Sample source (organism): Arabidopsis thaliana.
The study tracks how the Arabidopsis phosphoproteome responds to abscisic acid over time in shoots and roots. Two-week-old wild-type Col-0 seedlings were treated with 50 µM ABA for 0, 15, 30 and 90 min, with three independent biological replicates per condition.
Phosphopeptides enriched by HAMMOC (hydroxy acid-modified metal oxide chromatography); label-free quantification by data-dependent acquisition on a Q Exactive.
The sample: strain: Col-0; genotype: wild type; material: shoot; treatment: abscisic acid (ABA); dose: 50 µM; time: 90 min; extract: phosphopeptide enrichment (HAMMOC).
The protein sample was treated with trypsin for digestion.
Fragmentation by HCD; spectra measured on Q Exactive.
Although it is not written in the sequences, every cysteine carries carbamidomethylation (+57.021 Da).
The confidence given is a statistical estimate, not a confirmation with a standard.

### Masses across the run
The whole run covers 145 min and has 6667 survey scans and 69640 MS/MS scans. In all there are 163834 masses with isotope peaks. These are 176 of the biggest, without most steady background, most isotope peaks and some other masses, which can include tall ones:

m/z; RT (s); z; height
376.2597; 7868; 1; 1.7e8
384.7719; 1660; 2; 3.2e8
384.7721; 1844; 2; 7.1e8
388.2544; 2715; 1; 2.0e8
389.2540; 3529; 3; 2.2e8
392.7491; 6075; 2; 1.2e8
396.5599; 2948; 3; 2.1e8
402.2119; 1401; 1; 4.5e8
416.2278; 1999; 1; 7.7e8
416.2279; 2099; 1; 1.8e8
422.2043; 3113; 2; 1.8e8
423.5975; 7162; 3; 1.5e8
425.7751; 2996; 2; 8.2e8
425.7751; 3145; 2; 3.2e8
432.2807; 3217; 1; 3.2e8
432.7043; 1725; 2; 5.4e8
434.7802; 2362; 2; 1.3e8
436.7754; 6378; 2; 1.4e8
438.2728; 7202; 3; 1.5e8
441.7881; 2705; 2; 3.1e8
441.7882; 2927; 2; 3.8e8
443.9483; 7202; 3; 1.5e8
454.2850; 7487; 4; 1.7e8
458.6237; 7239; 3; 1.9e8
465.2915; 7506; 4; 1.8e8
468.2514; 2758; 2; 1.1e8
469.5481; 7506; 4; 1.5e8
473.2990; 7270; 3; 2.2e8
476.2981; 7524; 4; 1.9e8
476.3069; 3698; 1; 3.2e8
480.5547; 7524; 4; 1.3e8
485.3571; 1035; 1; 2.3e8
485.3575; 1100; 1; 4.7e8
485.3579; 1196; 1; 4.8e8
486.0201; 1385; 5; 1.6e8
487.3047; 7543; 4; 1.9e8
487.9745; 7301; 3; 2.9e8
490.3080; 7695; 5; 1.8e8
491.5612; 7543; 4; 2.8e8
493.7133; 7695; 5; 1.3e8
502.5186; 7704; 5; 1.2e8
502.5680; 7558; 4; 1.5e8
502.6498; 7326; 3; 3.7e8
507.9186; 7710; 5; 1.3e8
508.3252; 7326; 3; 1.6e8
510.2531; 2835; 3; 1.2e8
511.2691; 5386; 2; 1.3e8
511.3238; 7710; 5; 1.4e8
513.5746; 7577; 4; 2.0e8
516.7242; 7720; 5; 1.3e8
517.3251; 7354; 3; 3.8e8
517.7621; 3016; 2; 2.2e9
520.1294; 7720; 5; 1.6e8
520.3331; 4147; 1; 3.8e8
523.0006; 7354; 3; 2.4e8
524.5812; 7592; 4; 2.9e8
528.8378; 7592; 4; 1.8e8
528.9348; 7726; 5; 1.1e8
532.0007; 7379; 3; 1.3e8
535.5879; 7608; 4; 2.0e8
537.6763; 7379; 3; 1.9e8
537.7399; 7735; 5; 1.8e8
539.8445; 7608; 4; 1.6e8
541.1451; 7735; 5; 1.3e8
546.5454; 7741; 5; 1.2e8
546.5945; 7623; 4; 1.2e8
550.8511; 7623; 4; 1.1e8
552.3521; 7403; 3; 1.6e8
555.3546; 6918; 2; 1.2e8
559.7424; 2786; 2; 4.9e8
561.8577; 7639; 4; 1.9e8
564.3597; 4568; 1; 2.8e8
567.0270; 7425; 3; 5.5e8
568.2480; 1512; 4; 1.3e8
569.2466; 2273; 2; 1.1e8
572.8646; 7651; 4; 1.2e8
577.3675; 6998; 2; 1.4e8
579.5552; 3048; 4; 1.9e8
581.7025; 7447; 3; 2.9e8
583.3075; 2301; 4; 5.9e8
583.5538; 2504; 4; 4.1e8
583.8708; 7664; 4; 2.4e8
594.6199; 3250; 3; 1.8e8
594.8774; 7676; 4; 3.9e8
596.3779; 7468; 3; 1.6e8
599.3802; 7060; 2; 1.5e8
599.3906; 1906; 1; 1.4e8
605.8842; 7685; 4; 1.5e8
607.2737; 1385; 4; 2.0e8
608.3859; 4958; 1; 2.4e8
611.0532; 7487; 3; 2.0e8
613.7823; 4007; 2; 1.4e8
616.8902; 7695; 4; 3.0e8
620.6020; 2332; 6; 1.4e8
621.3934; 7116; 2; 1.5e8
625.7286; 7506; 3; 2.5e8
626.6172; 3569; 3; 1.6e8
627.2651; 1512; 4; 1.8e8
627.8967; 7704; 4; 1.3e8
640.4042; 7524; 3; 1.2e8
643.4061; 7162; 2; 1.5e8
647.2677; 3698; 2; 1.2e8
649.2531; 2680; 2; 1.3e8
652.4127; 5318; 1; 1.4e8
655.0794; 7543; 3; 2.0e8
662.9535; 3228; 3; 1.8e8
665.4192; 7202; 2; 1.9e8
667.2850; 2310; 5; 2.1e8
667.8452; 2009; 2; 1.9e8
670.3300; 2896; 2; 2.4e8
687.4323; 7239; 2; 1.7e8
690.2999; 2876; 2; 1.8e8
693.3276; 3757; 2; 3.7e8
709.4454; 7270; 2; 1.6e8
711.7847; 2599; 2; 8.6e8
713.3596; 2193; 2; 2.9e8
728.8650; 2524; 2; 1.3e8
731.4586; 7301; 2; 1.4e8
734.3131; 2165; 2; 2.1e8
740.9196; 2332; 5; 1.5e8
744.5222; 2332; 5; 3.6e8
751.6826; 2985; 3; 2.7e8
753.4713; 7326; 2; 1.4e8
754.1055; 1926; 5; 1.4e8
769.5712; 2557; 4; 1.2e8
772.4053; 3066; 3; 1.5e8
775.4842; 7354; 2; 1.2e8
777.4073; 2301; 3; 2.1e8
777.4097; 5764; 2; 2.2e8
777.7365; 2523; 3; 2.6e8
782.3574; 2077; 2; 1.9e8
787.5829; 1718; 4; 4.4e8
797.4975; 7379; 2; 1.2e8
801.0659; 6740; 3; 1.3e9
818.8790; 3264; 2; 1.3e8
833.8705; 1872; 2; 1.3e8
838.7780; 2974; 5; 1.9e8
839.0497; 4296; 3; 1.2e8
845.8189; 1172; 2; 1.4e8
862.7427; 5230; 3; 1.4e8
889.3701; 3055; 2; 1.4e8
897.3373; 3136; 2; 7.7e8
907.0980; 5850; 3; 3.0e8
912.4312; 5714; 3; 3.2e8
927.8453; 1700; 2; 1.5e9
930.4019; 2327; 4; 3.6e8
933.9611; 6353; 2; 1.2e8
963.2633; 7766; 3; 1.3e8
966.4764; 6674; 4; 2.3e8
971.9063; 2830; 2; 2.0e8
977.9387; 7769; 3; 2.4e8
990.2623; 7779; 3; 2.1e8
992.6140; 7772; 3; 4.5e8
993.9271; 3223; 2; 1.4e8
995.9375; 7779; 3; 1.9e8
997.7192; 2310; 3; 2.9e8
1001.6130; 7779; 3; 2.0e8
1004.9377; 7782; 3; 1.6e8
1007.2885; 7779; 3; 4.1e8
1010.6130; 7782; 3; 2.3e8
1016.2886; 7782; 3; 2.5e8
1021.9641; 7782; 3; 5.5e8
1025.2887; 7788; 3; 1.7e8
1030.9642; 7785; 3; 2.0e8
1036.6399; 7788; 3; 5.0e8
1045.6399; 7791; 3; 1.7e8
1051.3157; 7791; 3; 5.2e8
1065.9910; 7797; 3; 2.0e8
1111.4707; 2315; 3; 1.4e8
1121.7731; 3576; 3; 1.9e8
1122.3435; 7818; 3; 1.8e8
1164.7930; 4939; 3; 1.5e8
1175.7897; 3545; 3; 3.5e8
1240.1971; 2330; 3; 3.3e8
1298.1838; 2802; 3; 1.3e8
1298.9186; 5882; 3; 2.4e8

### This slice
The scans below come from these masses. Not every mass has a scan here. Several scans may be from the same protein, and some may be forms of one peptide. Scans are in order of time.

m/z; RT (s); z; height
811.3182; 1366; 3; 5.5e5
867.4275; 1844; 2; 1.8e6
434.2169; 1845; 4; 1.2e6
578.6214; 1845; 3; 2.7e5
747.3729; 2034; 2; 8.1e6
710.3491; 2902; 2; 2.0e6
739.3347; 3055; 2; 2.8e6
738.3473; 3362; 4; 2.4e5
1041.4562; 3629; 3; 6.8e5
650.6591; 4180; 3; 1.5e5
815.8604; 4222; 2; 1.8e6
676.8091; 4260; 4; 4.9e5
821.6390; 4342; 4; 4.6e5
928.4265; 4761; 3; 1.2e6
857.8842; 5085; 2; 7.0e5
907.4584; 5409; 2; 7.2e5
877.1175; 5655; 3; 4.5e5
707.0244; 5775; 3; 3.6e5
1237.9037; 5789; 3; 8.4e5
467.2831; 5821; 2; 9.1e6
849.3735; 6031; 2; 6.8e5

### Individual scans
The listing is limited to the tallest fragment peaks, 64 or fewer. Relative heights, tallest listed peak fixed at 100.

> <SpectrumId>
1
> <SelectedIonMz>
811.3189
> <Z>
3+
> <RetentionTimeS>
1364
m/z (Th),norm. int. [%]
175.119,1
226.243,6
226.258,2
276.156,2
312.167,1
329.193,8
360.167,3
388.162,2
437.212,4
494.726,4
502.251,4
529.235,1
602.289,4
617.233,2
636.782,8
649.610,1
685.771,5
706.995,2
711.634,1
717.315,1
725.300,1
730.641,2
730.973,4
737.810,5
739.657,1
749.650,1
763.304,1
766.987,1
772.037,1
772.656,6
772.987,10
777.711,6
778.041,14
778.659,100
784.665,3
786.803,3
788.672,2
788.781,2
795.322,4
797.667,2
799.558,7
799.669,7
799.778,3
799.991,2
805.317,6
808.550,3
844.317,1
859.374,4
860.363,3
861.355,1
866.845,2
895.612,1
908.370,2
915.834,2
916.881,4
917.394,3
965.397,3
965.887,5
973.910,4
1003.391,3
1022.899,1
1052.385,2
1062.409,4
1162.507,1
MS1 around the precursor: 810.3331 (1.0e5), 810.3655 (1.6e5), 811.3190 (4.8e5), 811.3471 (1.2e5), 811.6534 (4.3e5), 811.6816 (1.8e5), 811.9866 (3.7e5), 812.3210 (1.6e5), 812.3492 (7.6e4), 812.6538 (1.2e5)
Ranked matches:
1. SGGWNDKDSDSQS[+79.9663]DRDSGEPGR	85%
2. SGGWNDKDSDS[+79.9663]QSDRDSGEPGR	15%
Same sequence; the site is what is uncertain.
Explained peaks for the first candidate:
175.119 y(1)
312.167 y(3)-NH3
329.193 y(3)
360.167 a(4)
388.162 b(4)
437.212 y(8)^2+
494.726 y(9)^2+
529.235 y(10)-H3PO4^2+
602.289 y(6)
617.233 b(6)
636.782 y(12)-H3PO4^2+
685.771 y(12)^2+
717.315 y(7)
737.810 y(14)-H3PO4^2+
763.304 y(20)^3+
778.659 prec-H3PO4^3+
786.803 y(14)^2+
795.322 y(15)-H3PO4^2+
805.317 prec-H2O^3+
844.317 y(15)^2+
859.374 y(16)-H3PO4^2+
860.363 b(8)
866.845 b(16)-H3PO4^2+
908.370 y(16)^2+
915.834 b(16)^2+
916.881 y(17)-H3PO4^2+
973.910 y(18)-H3PO4^2+
1003.391 b(19)-H3PO4^2+
1022.899 y(18)^2+
1052.385 b(19)^2+
1062.409 b(10)

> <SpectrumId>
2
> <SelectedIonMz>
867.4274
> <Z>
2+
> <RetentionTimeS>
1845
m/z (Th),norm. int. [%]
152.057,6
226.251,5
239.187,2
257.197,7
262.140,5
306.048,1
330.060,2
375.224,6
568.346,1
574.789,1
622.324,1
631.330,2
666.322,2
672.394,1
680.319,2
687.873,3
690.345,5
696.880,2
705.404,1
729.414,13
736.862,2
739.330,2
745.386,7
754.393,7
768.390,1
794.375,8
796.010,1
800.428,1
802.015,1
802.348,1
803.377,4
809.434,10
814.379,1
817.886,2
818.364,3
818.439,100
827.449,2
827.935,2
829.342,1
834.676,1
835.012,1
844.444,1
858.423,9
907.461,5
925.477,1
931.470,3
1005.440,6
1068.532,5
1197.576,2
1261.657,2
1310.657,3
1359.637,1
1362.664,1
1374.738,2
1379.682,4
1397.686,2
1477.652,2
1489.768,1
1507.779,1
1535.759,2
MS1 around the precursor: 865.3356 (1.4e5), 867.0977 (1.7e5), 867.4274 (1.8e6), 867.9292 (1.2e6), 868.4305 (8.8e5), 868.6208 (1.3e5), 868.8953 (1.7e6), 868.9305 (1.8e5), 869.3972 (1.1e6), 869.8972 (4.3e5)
Ranked matches:
1. KKS[+79.9663]LEHSDGPSILDK	99%
Explained peaks:
239.187 b(2)-H2O
257.197 b(2)
262.140 y(2)
375.224 y(3)
568.346 b(5)-H3PO4
574.789 b(11)-H3PO4^2+
631.330 b(12)-H3PO4^2+
666.322 b(5)
672.394 y(6)
680.319 b(12)^2+
687.873 b(13)-H3PO4^2+
690.345 y(13)-H3PO4^2+
705.404 b(6)-H3PO4
729.414 y(7)
736.862 b(13)^2+
739.330 y(13)^2+
745.386 b(14)-H3PO4^2+
754.393 y(14)-H3PO4^2+
794.375 b(14)^2+
803.377 b(6)
818.439 prec-H3PO4^2+
844.444 y(8)
858.423 prec-H2O^2+
907.461 b(8)-H3PO4
931.470 y(9)
1005.440 b(8)
1068.532 y(10)
1197.576 y(11)
1261.657 b(12)-H3PO4
1310.657 y(12)
1359.637 b(12)
1374.738 b(13)-H3PO4
1379.682 y(13)-H3PO4
1477.652 y(13)
1489.768 b(14)-H3PO4
1507.779 y(14)-H3PO4

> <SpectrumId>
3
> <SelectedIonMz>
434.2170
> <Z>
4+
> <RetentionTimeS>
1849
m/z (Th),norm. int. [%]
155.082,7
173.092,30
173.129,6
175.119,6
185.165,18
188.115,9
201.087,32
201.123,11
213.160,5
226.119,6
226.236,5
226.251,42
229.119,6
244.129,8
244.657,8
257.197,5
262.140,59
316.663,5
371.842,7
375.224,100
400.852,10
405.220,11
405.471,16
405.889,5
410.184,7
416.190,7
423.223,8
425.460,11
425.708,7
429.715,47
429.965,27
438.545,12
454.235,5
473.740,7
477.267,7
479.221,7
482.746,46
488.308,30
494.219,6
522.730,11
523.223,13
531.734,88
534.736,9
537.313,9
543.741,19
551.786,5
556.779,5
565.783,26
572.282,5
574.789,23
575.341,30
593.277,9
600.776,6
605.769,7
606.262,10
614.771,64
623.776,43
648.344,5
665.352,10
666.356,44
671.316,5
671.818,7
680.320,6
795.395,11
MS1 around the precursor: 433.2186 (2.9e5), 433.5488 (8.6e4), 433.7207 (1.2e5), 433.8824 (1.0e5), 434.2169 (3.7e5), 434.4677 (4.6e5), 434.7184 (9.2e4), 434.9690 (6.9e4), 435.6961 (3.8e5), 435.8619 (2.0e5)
The same neutral mass as scan 2, in a different charge state and at about the same time. A modification may sit on another residue here, which would move the fragments between the two sites. Shared peaks include scan 2's b(2), b(12)^2+, y(2) and y(3).
Ranked matches:
1. KKSLEHS[+79.9663]DGPSILDK	50%
2. KKS[+79.9663]LEHSDGPSILDK	45%
Same sequence; the site is what is uncertain.
Explained peaks for the first candidate:
155.082 int(GP)
173.129 int(SL-CO)
188.115 y(3)^2+
201.123 int(SL)
229.119 int(LD)
244.129 y(2)-H2O
244.657 y(4)^2+
257.197 b(2)
262.140 y(2)
375.224 y(3)
416.190 b(11)^3+
429.715 prec-H2O^4+
429.965 prec-NH3^4+
454.235 b(8)-H3PO4^2+
482.746 b(9)-H3PO4^2+
488.308 y(4)
494.219 b(8)-H2O^2+
522.730 b(9)-H2O^2+
523.223 b(9)-NH3^2+
531.734 b(9)^2+
574.789 b(11)-H3PO4^2+
575.341 y(5)
614.771 b(11)-H2O^2+
623.776 b(11)^2+
671.316 b(12)-H2O^2+
671.818 b(12)-H2O^2+ M+1
680.320 b(12)^2+

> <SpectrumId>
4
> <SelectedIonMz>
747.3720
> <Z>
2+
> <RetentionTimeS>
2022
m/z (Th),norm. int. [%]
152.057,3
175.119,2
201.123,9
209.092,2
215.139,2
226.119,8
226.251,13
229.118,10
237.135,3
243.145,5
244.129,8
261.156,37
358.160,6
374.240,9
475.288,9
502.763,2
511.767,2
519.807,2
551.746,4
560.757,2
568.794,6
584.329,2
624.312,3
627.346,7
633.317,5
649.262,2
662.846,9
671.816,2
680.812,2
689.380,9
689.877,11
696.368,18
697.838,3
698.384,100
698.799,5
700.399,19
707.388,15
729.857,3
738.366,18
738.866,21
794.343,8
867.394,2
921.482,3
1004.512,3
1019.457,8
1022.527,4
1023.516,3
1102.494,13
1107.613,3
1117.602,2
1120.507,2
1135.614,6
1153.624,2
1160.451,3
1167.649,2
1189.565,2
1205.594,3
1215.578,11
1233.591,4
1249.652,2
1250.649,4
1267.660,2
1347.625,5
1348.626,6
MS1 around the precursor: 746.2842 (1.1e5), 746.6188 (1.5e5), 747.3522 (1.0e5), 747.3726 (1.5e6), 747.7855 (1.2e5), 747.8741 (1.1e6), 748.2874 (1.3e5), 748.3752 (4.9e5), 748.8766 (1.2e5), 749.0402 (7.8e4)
Ranked matches:
1. VEEIRS[+79.9663]PQTINK	99%
Explained peaks:
201.123 a(2)
215.139 int(TI)
226.119 int(PQ)
229.118 b(2)
243.145 y(2)-H2O
244.129 y(2)-NH3
261.156 y(2)
358.160 b(3)
374.240 y(3)
475.288 y(4)
511.767 b(9)-H3PO4^2+
519.807 y(9)-H3PO4^2+
551.746 b(9)-H2O^2+
560.757 b(9)^2+
568.794 y(9)^2+
584.329 y(10)-H3PO4^2+
624.312 y(10)-H2O^2+
627.346 b(5)
633.317 y(10)^2+
696.368 b(6)-H3PO4
697.838 y(11)^2+
698.384 prec-H3PO4^2+
700.399 y(6)
738.366 prec-H2O^2+
738.866 prec-NH3^2+
794.343 b(6)
867.394 y(7)
921.482 b(8)-H3PO4
1019.457 b(8)
1022.527 b(9)-H3PO4
1102.494 b(9)-H2O
1120.507 b(9)
1135.614 b(10)-H3PO4
1167.649 y(10)-H3PO4
1205.594 a(10)
1215.578 b(10)-H2O
1233.591 b(10)
1249.652 b(11)-H3PO4
1347.625 b(11)
1348.626 b(11) M+1

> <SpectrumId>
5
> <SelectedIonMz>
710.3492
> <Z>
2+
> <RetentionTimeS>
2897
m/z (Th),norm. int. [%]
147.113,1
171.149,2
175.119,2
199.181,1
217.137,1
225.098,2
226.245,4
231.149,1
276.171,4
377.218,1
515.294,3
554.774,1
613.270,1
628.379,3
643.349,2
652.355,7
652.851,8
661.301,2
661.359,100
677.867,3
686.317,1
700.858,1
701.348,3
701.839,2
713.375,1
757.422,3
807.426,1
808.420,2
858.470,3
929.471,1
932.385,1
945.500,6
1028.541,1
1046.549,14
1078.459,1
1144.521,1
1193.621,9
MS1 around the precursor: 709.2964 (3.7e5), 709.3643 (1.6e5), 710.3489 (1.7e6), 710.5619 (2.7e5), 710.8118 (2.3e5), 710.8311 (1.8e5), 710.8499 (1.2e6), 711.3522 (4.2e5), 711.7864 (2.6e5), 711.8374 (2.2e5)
Ranked matches:
1. KFTSTEIS[+79.9663]AISR	55%
2. KFTSTEISAIS[+79.9663]R	45%
Same sequence; the site is what is uncertain.
Explained peaks for the first candidate:
175.119 y(1)
276.171 b(2)
377.218 b(3)
515.294 y(5)-H3PO4
613.270 y(5)
628.379 y(6)-H3PO4
661.359 prec-H3PO4^2+
701.348 prec-H2O^2+
701.839 prec-NH3^2+
757.422 y(7)-H3PO4
807.426 b(7)
858.470 y(8)-H3PO4
945.500 y(9)-H3PO4
1046.549 y(10)-H3PO4
1144.521 y(10)
1193.621 y(11)-H3PO4

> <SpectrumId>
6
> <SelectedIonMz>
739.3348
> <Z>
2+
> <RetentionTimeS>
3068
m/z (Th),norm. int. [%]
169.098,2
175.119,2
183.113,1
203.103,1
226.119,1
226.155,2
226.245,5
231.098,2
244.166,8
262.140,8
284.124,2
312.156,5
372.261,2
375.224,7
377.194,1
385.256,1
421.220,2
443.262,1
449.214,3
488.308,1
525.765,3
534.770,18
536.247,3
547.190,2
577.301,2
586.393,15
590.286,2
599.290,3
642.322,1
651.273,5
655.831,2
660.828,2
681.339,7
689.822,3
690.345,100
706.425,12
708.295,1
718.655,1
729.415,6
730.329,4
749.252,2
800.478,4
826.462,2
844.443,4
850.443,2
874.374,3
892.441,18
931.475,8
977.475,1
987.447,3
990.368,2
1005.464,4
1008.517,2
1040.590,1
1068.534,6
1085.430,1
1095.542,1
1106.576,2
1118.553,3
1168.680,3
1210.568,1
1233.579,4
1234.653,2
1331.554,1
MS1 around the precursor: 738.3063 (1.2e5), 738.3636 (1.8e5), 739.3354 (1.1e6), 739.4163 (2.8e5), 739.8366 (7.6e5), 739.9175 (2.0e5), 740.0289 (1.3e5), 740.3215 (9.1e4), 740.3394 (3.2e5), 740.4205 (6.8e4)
Against scan 2, the neutral mass is about 256.19 Da lighter. Recurring here: that scan's y(2), y(3), y(7), y(8), y(9) and y(10). Shifted by that mass: scan 2's b(6) to 547.190 (b(4) here), b(8) to 749.252 (b(6) here).
Ranked matches:
1. S[+79.9663]LEHSDGPSILDK	99%
Explained peaks:
183.113 b(2)-H3PO4
262.140 y(2)
312.156 b(3)-H3PO4
375.224 y(3)
449.214 b(4)-H3PO4
488.308 y(4)
525.765 y(10)-H2O^2+
534.770 y(10)^2+
536.247 b(5)-H3PO4
547.190 b(4)
590.286 y(11)-H2O^2+
599.290 y(11)^2+
651.273 b(6)-H3PO4
655.831 y(12)^2+
690.345 prec-H3PO4^2+
708.295 b(7)-H3PO4
729.415 y(7)
730.329 prec-H2O^2+
749.252 b(6)
844.443 y(8)
931.475 y(9)
1005.464 b(10)-H3PO4
1068.534 y(10)
1085.430 b(10)-H2O
1118.553 b(11)-H3PO4
1233.579 b(12)-H3PO4
1331.554 b(12)

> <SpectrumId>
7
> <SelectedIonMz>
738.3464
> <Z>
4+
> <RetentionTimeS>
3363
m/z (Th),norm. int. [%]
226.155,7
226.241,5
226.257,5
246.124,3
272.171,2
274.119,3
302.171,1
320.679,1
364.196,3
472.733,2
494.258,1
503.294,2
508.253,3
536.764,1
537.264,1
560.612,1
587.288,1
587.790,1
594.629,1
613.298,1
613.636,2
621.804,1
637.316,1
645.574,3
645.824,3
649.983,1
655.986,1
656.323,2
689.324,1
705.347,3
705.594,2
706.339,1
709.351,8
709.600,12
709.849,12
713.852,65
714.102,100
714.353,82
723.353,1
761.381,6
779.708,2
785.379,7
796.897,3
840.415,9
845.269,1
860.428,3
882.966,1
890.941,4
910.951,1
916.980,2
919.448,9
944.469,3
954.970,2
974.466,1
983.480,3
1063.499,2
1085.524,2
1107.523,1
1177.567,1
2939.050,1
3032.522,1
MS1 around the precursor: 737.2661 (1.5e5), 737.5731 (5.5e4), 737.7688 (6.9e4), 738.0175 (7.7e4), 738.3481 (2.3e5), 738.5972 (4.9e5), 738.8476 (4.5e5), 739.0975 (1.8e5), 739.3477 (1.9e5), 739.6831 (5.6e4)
Ranked matches:
1. GS[+79.9663]FPKPSGFGAGTSAPRPQSNDSHQLSR	80%
2. GSFPKPS[+79.9663]GFGAGTSAPRPQSNDSHQLSR	5%
Same sequence; the site is what is uncertain.
Explained peaks for the first candidate:
274.119 b(3)-H3PO4
320.679 y(5)^2+
364.196 y(6)^2+
472.733 b(10)-H3PO4^2+
503.294 y(4)
508.253 b(11)-H3PO4^2+
536.764 b(12)-H3PO4^2+
537.264 b(12)-H3PO4^2+ M+1
560.612 y(15)^3+
587.288 b(13)-H3PO4^2+
587.790 b(13)-H3PO4^2+ M+1
613.298 y(17)^3+
613.636 y(17)^3+ M+1
645.574 y(25)^4+
645.824 y(25)^4+ M+1
655.986 y(19)^3+
656.323 y(19)^3+ M+1
713.852 prec-H3PO4^4+
714.102 prec-H3PO4^4+ M+1
714.353 prec-H3PO4^4+ M+2
761.381 y(13)^2+
785.379 y(23)^3+
796.897 y(14)^2+
840.415 y(15)^2+
860.428 y(25)^3+
890.941 y(16)^2+
919.448 y(17)^2+
944.469 b(10)-H3PO4
954.970 y(18)^2+
974.466 y(19)-H2O^2+
983.480 y(19)^2+
1063.499 b(22)-H3PO4^2+
1085.524 y(21)^2+
1177.567 y(23)^2+

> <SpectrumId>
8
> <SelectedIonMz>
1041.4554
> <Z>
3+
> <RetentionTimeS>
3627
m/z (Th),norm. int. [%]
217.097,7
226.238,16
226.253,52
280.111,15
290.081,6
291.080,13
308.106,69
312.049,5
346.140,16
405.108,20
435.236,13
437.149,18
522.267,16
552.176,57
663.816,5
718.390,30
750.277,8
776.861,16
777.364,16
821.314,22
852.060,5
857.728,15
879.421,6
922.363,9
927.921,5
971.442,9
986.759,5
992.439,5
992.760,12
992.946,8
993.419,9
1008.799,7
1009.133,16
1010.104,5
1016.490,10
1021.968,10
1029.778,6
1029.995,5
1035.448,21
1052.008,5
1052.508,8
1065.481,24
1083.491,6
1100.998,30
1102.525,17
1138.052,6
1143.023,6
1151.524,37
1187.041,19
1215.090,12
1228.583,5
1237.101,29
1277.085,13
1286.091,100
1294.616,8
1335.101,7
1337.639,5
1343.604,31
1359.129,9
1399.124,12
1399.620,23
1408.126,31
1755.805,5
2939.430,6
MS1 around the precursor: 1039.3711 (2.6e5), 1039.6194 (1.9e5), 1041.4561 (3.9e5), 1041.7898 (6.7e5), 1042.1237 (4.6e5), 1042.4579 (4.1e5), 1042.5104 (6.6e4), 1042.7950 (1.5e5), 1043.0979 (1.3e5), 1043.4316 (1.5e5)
Ranked matches:
1. FCEDPTATASTSSSQPESRPTS[+79.9663]PVSPYR	90%
2. FCEDPTATASTSSSQPESRPT[+79.9663]SPVSPYR	5%
Same sequence; the site is what is uncertain.
Explained peaks for the first candidate:
280.111 a(2)
290.081 int(CE)
308.106 b(2)
405.108 int(CED)
435.236 y(3)
437.149 b(3)
522.267 y(4)
552.176 b(4)
663.816 y(11)^2+
718.390 y(6)
750.277 b(6)
776.861 y(13)^2+
777.364 y(13)^2+ M+1
821.314 b(7)
922.363 b(8)
927.921 y(16)^2+
971.442 y(17)^2+
1008.799 prec-H3PO4^3+
1009.133 prec-H3PO4^3+ M+1
1016.490 y(19)-H3PO4^2+
1021.968 y(18)^2+
1035.448 prec-H2O^3+
1052.008 y(20)-H3PO4^2+
1052.508 y(20)-H3PO4^2+ M+1
1065.481 y(19)^2+
1083.491 y(9)
1100.998 y(20)^2+
1102.525 y(21)-H3PO4^2+
1138.052 y(22)-H3PO4^2+
1151.524 y(21)^2+
1187.041 y(22)^2+
1237.101 y(24)-H3PO4^2+
1277.085 y(24)-H2O^2+
1286.091 y(24)^2+
1294.616 y(25)-H3PO4^2+
1335.101 y(25)-NH3^2+
1343.604 y(25)^2+
1359.129 y(26)-H3PO4^2+
1399.124 y(26)-H2O^2+
1399.620 y(26)-NH3^2+
1408.126 y(26)^2+

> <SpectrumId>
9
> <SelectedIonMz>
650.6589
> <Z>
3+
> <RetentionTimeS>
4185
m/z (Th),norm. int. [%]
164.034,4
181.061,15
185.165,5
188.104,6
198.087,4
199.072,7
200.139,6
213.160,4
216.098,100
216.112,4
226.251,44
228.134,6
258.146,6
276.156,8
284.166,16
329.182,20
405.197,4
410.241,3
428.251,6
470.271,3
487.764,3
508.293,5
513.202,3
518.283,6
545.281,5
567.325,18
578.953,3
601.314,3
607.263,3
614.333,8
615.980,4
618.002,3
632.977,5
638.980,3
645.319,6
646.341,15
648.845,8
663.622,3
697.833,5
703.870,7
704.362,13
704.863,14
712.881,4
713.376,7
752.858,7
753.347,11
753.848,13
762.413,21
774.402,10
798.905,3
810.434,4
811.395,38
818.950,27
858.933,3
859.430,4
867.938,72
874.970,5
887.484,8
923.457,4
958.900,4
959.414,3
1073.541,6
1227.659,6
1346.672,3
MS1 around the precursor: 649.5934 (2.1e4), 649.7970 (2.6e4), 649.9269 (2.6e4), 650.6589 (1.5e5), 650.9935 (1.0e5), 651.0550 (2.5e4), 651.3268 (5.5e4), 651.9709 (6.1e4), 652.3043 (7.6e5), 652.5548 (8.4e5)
Ranked matches:
1. SQIVQS[+79.9663]PDKLQGALEEK	99%
Explained peaks:
185.165 int(IV-CO)
188.104 a(2)
198.087 b(2)-H2O
199.072 b(2)-NH3
200.139 int(VQ-CO)
213.160 int(IV)
216.098 b(2)
228.134 int(VQ)
258.146 y(2)-H2O
276.156 y(2)
329.182 b(3)
405.197 y(3)
410.241 b(4)-H2O
428.251 b(4)
508.293 y(9)^2+
518.283 y(4)
614.333 y(11)^2+
618.002 prec-H3PO4^3+
646.341 y(6)
648.845 y(12)-H3PO4^2+
697.833 y(12)^2+
752.858 y(13)-H2O^2+
753.347 y(13)-NH3^2+
753.848 y(13)-NH3^2+ M+1
762.413 y(14)-H3PO4^2+
774.402 y(7)
811.395 y(14)^2+
818.950 y(15)-H3PO4^2+
858.933 y(15)-H2O^2+
859.430 y(15)-NH3^2+
867.938 y(15)^2+
887.484 y(8)
923.457 y(16)-NH3^2+
1227.659 y(11)

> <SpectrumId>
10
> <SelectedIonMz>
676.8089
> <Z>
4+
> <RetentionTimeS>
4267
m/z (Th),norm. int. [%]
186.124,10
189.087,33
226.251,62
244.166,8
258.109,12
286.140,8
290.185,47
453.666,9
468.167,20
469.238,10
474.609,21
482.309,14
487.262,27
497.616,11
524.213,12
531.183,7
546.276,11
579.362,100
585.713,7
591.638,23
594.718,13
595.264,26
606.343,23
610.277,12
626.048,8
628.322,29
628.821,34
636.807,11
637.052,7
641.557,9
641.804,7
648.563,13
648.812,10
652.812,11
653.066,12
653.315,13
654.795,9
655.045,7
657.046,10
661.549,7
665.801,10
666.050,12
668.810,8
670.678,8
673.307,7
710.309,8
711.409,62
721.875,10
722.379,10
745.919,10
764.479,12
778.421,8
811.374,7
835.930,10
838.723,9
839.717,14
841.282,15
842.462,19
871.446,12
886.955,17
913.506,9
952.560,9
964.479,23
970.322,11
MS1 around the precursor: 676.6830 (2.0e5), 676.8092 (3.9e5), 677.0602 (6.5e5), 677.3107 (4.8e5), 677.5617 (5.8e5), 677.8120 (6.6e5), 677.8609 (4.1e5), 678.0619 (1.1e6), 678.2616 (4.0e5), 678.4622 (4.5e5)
Ranked matches: not identified

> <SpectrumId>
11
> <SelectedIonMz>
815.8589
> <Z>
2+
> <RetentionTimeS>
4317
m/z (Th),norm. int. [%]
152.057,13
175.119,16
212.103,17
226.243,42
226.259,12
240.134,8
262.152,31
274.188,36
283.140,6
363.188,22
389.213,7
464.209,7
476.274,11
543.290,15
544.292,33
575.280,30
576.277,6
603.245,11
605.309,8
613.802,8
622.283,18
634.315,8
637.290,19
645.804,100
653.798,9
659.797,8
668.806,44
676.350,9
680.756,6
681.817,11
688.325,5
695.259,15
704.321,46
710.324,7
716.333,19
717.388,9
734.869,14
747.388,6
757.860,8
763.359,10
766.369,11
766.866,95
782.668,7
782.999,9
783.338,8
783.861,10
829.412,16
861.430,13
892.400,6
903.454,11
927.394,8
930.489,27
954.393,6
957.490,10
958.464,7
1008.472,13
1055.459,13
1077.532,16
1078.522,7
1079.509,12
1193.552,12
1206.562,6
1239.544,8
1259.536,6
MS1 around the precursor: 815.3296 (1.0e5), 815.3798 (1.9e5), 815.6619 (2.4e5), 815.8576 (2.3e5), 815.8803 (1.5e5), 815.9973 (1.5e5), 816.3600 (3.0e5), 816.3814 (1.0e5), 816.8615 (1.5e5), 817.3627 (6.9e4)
Ranked matches:
1. IGS[+79.9663]SEM[+15.9949]LIEGEDVR	60%
2. IGSS[+79.9663]EM[+15.9949]LIEGEDVR	40%
Same sequence; the site is what is uncertain.
Explained peaks for the first candidate:
175.119 y(1)
240.134 b(3)-H3PO4
274.188 y(2)
389.213 y(3)
575.280 y(5)
603.245 b(6)-H3PO4
681.817 y(12)-H3PO4^2+
704.321 y(6)
710.324 y(13)-H3PO4^2+
716.333 b(7)-H3PO4
766.866 prec-H3PO4^2+
783.861 prec-CH4SO^2+
829.412 b(8)-H3PO4
927.394 b(8)
930.489 y(8)
958.464 b(9)-H3PO4
1077.532 y(9)
1206.562 y(10)
1259.536 b(12)-H3PO4

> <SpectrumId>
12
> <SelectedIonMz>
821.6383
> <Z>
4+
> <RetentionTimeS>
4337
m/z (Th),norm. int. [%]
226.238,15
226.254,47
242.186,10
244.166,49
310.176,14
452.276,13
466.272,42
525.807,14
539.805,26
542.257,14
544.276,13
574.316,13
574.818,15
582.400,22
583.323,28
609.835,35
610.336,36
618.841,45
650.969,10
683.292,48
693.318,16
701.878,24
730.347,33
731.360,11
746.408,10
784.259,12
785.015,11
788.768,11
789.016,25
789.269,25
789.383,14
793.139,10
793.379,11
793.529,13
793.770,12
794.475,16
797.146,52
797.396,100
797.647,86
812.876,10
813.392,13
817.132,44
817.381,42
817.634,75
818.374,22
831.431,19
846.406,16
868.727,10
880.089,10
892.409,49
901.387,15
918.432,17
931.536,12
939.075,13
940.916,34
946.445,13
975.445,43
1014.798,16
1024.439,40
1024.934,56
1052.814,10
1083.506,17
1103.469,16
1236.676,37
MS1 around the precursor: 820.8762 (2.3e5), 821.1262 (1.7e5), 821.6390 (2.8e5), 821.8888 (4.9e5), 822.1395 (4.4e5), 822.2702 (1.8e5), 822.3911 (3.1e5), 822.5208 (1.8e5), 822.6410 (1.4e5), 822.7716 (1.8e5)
Ranked matches:
1. KLNILPDHFSAPS[+79.9663]PTAESSQHDTPSSSQPK	90%
Explained peaks:
242.186 b(2)
244.166 y(2)
466.272 b(8)^2+
539.805 b(9)^2+
542.257 y(10)^2+
574.316 b(10)-H2O^2+
574.818 b(10)-H2O^2+ M+1
582.400 b(5)
583.323 b(10)^2+
609.835 b(11)-H2O^2+
610.336 b(11)-H2O^2+ M+1
618.841 b(11)^2+
683.292 y(19)^3+
693.318 y(13)^2+
701.878 b(13)-H3PO4^2+
794.475 b(7)
797.146 prec-H3PO4^4+
797.396 prec-H3PO4^4+ M+1
797.647 prec-H3PO4^4+ M+2
817.132 prec-H2O^4+
817.381 prec-NH3^4+
817.634 prec-NH3^4+ M+1
818.374 b(22)^3+
892.409 y(17)^2+
901.387 y(25)^3+
931.536 b(8)
939.075 y(26)^3+
946.445 y(9)
975.445 y(19)-H3PO4^2+
1014.798 y(28)^3+
1024.439 y(19)^2+
1024.934 y(19)^2+ M+1
1083.506 y(10)
1103.469 y(21)^2+
1236.676 b(11)

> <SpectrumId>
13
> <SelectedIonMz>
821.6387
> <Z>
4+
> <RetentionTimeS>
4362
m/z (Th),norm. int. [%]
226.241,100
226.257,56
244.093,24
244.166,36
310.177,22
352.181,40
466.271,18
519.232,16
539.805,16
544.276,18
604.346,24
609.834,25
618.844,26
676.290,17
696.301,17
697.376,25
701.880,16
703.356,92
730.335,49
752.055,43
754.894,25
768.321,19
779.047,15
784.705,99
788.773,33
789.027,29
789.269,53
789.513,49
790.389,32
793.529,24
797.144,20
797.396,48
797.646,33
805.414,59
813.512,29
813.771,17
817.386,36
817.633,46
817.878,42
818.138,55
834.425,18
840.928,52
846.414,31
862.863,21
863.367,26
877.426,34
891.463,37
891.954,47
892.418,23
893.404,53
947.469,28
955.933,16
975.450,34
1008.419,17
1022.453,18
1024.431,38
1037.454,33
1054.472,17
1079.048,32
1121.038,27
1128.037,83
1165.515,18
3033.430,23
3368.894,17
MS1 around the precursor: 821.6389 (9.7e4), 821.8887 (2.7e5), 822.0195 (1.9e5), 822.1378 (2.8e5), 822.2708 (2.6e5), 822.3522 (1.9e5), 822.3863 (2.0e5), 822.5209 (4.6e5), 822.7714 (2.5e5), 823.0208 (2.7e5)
Ranked matches:
1. KLNILPDHFSAPS[+79.9663]PTAESSQHDTPSSSQPK	35%
2. KLNILPDHFSAPSPTAESSQHDT[+79.9663]PSSSQPK	5%
Same sequence; the site is what is uncertain.
Explained peaks for the first candidate:
244.166 y(2)
466.271 b(8)^2+
539.805 b(9)^2+
609.834 b(11)-H2O^2+
618.844 b(11)^2+
701.880 b(13)-H3PO4^2+
790.389 b(14)-H2O^2+
797.144 prec-H3PO4^4+
797.396 prec-H3PO4^4+ M+1
797.646 prec-H3PO4^4+ M+2
817.386 prec-NH3^4+
817.633 prec-NH3^4+ M+1
817.878 prec-NH3^4+ M+2
892.418 y(17)^2+
975.450 y(19)-H3PO4^2+
1024.431 y(19)^2+
1054.472 y(21)-H3PO4^2+

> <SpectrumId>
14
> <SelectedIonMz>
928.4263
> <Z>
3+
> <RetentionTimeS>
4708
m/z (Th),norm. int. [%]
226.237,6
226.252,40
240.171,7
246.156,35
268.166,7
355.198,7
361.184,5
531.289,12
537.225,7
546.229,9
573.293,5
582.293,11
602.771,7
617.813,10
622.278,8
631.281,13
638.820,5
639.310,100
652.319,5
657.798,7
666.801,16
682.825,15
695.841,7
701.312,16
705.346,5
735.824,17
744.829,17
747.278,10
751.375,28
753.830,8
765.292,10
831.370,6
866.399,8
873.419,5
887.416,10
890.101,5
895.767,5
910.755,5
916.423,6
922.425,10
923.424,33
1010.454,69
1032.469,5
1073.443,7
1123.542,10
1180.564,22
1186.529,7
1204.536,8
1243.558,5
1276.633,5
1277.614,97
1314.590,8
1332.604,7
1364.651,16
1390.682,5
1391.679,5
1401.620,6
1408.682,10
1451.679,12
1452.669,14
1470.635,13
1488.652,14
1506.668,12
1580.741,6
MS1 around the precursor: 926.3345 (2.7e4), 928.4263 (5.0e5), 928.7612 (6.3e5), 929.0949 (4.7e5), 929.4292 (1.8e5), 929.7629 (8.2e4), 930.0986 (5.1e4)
Ranked matches: unassigned

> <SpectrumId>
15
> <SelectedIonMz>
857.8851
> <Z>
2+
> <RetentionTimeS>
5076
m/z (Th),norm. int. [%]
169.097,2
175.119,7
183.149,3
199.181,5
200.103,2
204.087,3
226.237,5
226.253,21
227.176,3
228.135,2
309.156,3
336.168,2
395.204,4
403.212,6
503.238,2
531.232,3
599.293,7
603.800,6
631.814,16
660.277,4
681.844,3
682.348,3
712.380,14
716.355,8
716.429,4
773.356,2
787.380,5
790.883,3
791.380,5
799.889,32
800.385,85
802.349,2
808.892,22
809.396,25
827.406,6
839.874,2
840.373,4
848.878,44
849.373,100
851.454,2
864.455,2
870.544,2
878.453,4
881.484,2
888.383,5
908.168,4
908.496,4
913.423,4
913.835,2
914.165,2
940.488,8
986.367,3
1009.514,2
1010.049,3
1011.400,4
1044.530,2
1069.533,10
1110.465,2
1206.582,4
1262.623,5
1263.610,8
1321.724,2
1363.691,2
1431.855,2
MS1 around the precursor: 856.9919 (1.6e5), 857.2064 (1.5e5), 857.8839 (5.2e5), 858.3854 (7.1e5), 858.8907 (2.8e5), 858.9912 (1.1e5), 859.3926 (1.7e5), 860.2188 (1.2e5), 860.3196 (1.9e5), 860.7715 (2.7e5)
Ranked matches:
1. QGS[+79.9663]VGHELDLGFGYR	99%
Explained peaks:
175.119 y(1)
395.204 y(3)
599.293 y(5)
603.800 y(10)^2+
681.844 y(12)^2+
682.348 y(12)^2+ M+1
712.380 y(6)
716.355 y(13)-H3PO4^2+
808.892 prec-H3PO4^2+
809.396 y(7)-H2O
827.406 y(7)
848.878 prec-H2O^2+
849.373 prec-NH3^2+
940.488 y(8)
986.367 b(9)-NH3
1069.533 y(9)
1206.582 y(10)
1263.610 y(11)

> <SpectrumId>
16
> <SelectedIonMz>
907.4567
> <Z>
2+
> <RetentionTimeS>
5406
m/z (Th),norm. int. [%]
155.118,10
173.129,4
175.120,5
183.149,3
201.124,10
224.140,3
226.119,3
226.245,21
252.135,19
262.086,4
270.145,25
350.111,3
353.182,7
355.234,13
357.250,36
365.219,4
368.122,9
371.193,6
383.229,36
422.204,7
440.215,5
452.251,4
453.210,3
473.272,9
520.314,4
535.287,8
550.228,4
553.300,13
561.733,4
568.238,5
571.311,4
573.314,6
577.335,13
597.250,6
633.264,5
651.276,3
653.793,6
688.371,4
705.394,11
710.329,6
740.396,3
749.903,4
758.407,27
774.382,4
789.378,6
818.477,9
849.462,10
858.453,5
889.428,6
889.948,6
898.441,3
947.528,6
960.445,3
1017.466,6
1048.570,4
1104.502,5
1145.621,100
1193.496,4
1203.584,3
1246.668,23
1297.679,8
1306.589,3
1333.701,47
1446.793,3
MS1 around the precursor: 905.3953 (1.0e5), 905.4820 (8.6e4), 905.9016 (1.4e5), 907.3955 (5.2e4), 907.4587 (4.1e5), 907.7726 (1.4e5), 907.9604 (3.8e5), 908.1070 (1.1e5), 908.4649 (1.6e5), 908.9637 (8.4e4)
Ranked matches:
1. LSS[+79.9663]ISTPTEIQGYPIK	98%
Explained peaks:
173.129 a(2)
201.124 b(2)
270.145 b(3)-H3PO4
350.111 b(3)-H2O
353.182 int(EIQ-H2O)
357.250 y(3)
368.122 b(3)
371.193 int(EIQ)
383.229 b(4)-H3PO4
520.314 y(4)
550.228 b(5)-H2O
568.238 b(5)
571.311 b(6)-H3PO4
573.314 y(10)^2+
577.335 y(5)
651.276 b(6)-H2O
688.371 y(6)-NH3
705.394 y(6)
758.407 y(14)-H3PO4^2+
818.477 y(7)
898.441 prec-H2O^2+
947.528 y(8)
1048.570 y(9)
1145.621 y(10)
1246.668 y(11)
1333.701 y(12)
1446.793 y(13)

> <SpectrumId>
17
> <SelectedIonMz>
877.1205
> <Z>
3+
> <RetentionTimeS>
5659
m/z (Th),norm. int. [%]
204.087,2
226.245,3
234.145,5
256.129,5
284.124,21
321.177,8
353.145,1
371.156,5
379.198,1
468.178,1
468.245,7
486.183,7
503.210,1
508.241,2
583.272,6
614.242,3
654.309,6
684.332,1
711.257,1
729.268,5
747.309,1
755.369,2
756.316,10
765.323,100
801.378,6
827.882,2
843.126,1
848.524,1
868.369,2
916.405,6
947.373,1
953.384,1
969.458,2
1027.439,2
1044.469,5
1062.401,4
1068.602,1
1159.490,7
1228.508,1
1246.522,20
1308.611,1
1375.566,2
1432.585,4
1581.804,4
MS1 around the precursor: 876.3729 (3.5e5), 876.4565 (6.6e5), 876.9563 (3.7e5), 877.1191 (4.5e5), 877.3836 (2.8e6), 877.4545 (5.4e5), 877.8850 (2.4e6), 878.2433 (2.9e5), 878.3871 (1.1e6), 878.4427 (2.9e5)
Ranked matches:
1. AVEKPPLIYSTSSSSIDVASFTSSR	60%
Explained peaks:
684.332 y(6)
755.369 y(7)
801.378 y(16)-NH3^2+
848.524 b(8)
969.458 y(9)

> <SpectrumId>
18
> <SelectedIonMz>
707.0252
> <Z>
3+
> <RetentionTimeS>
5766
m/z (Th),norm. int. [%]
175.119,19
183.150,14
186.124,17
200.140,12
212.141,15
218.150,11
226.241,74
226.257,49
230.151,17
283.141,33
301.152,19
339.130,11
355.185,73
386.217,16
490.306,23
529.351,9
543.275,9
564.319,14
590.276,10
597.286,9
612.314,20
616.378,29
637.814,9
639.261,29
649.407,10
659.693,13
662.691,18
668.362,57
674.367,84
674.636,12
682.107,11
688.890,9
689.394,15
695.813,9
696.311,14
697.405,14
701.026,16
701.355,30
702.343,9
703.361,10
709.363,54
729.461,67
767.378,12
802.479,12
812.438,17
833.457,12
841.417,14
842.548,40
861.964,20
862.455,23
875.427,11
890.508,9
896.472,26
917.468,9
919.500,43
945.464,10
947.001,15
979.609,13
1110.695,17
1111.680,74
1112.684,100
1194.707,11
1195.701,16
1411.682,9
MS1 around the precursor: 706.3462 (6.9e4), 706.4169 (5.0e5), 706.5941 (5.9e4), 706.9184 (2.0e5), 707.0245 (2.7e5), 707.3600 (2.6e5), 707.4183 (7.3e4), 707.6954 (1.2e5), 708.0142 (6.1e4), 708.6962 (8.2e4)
Ranked matches:
1. KTS[+79.9663]VDDQASQHLLSLLQR	98%
Explained peaks:
175.119 y(1)
212.141 b(2)-H2O
230.151 b(2)
490.306 y(8)^2+
529.351 y(4)
590.276 b(11)-H3PO4^2+
616.378 y(5)
639.261 b(11)^2+
674.367 prec-H3PO4^3+
688.890 y(12)-NH3^2+
689.394 y(12)-NH3^2+ M+1
695.813 b(12)^2+
696.311 b(12)^2+ M+1
697.405 y(12)^2+
701.026 prec-H2O^3+
701.355 prec-NH3^3+
703.361 b(13)-H3PO4^2+
729.461 y(6)
812.438 y(14)^2+
842.548 y(7)
861.964 y(15)^2+
896.472 y(16)-H3PO4^2+
945.464 y(16)^2+
947.001 y(17)-H3PO4^2+
979.609 y(8)
1194.707 y(10)

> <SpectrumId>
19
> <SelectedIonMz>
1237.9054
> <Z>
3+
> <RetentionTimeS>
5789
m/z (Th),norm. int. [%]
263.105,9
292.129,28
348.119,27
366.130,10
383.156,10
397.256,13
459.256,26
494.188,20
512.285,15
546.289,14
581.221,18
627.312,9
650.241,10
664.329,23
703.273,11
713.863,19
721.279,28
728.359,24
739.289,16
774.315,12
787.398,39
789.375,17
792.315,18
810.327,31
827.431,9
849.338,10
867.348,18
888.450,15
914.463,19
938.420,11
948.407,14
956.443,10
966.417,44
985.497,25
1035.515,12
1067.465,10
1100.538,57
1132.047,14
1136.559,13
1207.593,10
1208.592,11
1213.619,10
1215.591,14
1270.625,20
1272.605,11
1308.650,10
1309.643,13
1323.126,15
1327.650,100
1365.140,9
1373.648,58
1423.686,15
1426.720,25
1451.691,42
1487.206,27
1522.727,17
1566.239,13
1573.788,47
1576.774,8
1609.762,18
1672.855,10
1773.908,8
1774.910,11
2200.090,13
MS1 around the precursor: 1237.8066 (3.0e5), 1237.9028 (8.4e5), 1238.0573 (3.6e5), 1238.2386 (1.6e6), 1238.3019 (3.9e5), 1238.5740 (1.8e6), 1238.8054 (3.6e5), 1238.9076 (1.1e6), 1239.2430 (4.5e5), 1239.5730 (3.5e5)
Ranked matches:
1. DSYQSSAAGVTTDNDPNNTTVFVGGLDASVTDDHLK	99%
Explained peaks:
292.129 int(YQ)
348.119 b(3)-H2O
366.130 b(3)
397.256 y(3)
494.188 b(4)
512.285 y(4)
581.221 b(5)
627.312 y(5)
650.241 b(6)-H2O
664.329 y(13)^2+
713.863 y(14)^2+
721.279 b(7)-H2O
728.359 y(6)
739.289 b(7)
787.398 y(15)^2+
792.315 b(8)-H2O
810.327 b(8)
827.431 y(7)
849.338 b(9)-H2O
867.348 b(9)
914.463 y(8)
938.420 a(10)
948.407 b(10)-H2O
966.417 b(10)
985.497 y(9)
1067.465 b(11)
1270.625 y(12)
1272.605 y(24)^2+
1309.643 y(13)-H2O
1323.126 y(25)^2+
1327.650 y(13)
1365.140 y(26)-NH3^2+
1373.648 y(26)^2+
1426.720 y(14)
1451.691 y(28)^2+
1487.206 y(29)^2+
1522.727 y(30)^2+
1566.239 y(31)^2+
1573.788 y(15)
1609.762 y(32)^2+
1672.855 y(16)
1773.908 y(17)
1774.910 y(17) M+1
2200.090 y(21)

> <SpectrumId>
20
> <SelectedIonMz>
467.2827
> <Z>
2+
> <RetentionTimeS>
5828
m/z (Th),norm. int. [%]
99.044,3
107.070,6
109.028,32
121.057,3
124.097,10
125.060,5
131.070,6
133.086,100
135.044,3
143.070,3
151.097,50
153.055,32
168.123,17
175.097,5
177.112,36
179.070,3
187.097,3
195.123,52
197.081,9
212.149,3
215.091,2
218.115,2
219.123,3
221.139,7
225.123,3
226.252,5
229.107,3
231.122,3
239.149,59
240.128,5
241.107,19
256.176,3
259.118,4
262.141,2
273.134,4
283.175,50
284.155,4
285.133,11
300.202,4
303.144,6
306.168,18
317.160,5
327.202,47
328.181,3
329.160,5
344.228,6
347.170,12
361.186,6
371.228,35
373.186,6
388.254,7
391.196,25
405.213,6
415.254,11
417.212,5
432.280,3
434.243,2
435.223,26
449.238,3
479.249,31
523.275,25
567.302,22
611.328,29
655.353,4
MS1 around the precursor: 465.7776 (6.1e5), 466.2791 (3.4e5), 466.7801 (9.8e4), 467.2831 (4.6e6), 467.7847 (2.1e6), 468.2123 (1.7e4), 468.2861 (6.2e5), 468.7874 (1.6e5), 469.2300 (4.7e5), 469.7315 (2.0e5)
Ranked matches: not identified

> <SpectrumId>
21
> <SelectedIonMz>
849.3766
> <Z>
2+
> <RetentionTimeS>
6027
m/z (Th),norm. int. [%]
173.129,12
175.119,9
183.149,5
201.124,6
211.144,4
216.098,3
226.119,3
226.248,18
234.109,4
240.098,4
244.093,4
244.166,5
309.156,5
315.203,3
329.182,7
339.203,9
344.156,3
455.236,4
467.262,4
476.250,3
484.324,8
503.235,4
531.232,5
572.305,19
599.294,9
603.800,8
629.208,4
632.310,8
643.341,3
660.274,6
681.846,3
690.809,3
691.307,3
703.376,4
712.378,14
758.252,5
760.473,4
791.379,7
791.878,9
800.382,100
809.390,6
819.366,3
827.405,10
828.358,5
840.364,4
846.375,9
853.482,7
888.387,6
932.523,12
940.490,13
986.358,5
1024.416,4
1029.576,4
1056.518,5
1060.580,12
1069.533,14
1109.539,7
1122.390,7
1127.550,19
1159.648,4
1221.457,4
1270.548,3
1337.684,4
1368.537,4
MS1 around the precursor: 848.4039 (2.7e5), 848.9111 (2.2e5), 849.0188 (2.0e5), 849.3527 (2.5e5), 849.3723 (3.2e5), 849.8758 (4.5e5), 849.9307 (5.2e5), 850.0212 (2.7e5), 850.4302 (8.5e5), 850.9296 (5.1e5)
Against scan 15, the neutral mass is about 17.02 Da lighter. Recurring here: that scan's y(1), y(5), y(6), y(7), y(8), y(9), y(10)^2+ and y(12)^2+.
Ranked matches:
1. [-17.0265]-QGS[+79.9663]VGHELDLGFGYR	90%
Explained peaks:
175.119 y(1)
531.232 b(6)-H3PO4
599.294 y(5)
603.800 y(10)^2+
629.208 b(6)
632.310 y(11)^2+
660.274 b(7)-H3PO4
681.846 y(12)^2+
712.378 y(6)
758.252 b(7)
800.382 prec-H3PO4^2+
809.390 y(7)-H2O
827.405 y(7)
840.364 prec-H2O^2+
888.387 b(9)-H3PO4
940.490 y(8)
986.358 b(9)
1069.533 y(9)
Another precursor seems to contribute: AGDSTPEELANATQVQGDYLPIVR, charge 3, m/z 848.76; its peaks: b(3) 244.093, y(4) 484.324, y(6) 760.473, y(8) 932.523, y(9) 1060.580, y(10) 1159.648

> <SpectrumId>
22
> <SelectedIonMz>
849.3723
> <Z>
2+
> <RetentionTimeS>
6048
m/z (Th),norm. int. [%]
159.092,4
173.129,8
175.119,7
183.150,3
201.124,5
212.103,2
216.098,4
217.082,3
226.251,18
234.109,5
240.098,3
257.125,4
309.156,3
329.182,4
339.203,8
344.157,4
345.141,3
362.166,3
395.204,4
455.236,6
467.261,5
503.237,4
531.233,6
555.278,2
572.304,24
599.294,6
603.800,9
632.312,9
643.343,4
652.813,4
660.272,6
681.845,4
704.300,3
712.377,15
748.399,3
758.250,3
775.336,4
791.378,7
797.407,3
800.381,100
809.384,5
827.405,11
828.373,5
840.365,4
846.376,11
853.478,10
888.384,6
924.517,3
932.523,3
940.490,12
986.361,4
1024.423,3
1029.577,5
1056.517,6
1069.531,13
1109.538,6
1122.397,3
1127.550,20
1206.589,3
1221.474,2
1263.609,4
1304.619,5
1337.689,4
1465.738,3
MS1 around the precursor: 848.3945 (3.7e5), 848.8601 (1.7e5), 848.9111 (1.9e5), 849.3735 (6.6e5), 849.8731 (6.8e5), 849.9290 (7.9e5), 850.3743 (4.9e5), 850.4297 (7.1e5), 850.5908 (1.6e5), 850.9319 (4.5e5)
The same precursor as scan 21 and at about the same time. The peaks in common include scan 21's y(5), y(6), y(7), y(8), y(9), y(10)^2+, y(11)^2+ and y(12)^2+.
Ranked matches:
1. [-17.0265]-QGS[+79.9663]VGHELDLGFGYR	99%
Explained peaks:
175.119 y(1)
395.204 y(3)
531.233 b(6)-H3PO4
599.294 y(5)
603.800 y(10)^2+
632.312 y(11)^2+
660.272 b(7)-H3PO4
681.845 y(12)^2+
712.377 y(6)
758.250 b(7)
800.381 prec-H3PO4^2+
827.405 y(7)
840.365 prec-H2O^2+
888.384 b(9)-H3PO4
940.490 y(8)
986.361 b(9)
1069.531 y(9)
1206.589 y(10)
1263.609 y(11)

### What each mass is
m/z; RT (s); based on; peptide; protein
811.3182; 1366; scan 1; SGGWNDKDSDSQS[+79.9663]DRDSGEPGR (site uncertain); CBE1
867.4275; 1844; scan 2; KKS[+79.9663]LEHSDGPSILDK; CBE1
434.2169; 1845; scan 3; KKSLEHS[+79.9663]DGPSILDK (site uncertain); CBE1
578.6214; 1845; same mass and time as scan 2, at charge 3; KKS[+79.9663]LEHSDGPSILDK; CBE1
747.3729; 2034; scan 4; VEEIRS[+79.9663]PQTINK; CBE1
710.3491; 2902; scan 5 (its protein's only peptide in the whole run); KFTSTEIS[+79.9663]AISR (site uncertain); T8P19.50 (rests on one peptide)
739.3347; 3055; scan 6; S[+79.9663]LEHSDGPSILDK; CBE1
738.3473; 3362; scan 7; GS[+79.9663]FPKPSGFGAGTSAPRPQSNDSHQLSR (site uncertain); CBE1
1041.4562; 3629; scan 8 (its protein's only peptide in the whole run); FCEDPTATASTSSSQPESRPTS[+79.9663]PVSPYR (site uncertain); Pollen-specific LRR extensin-like protein (A0A178VZQ5) (rests on one peptide)
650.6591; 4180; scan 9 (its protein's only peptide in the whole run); SQIVQS[+79.9663]PDKLQGALEEK; NUF2 (rests on one peptide)
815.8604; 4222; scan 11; IGS[+79.9663]SEM[+15.9949]LIEGEDVR (site uncertain); CBE1
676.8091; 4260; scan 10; unknown; -
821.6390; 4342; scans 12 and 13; KLNILPDHFSAPS[+79.9663]PTAESSQHDTPSSSQPK; Nucleoside diphosphate kinase (F4JPD8)
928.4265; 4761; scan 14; unknown; -
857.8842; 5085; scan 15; QGS[+79.9663]VGHELDLGFGYR; CBE1
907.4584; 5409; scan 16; LSS[+79.9663]ISTPTEIQGYPIK; CBE1
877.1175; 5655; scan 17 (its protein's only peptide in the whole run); AVEKPPLIYSTSSSSIDVASFTSSR (uncertain); hypothetical protein (A0A7G2DPA7), if the peptide is right (rests on one peptide)
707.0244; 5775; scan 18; KTS[+79.9663]VDDQASQHLLSLLQR; CBE1
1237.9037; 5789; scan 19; DSYQSSAAGVTTDNDPNNTTVFVGGLDASVTDDHLK; RBP45B
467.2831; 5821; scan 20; unknown; -
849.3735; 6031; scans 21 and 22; [-17.0265]-QGS[+79.9663]VGHELDLGFGYR; CBE1

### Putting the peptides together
- Scans 1, 2, 3, 4, 6, 7, 11, 15, 16, 18, 21 and 22: 9 peptides of Chorismate synthase (CBE1, Q56YR0). These scans cover residues 111-132, 154-181, 358-371, 404-419, 430-444, 468-479, 601-618 and 977-991 of its 991 residues.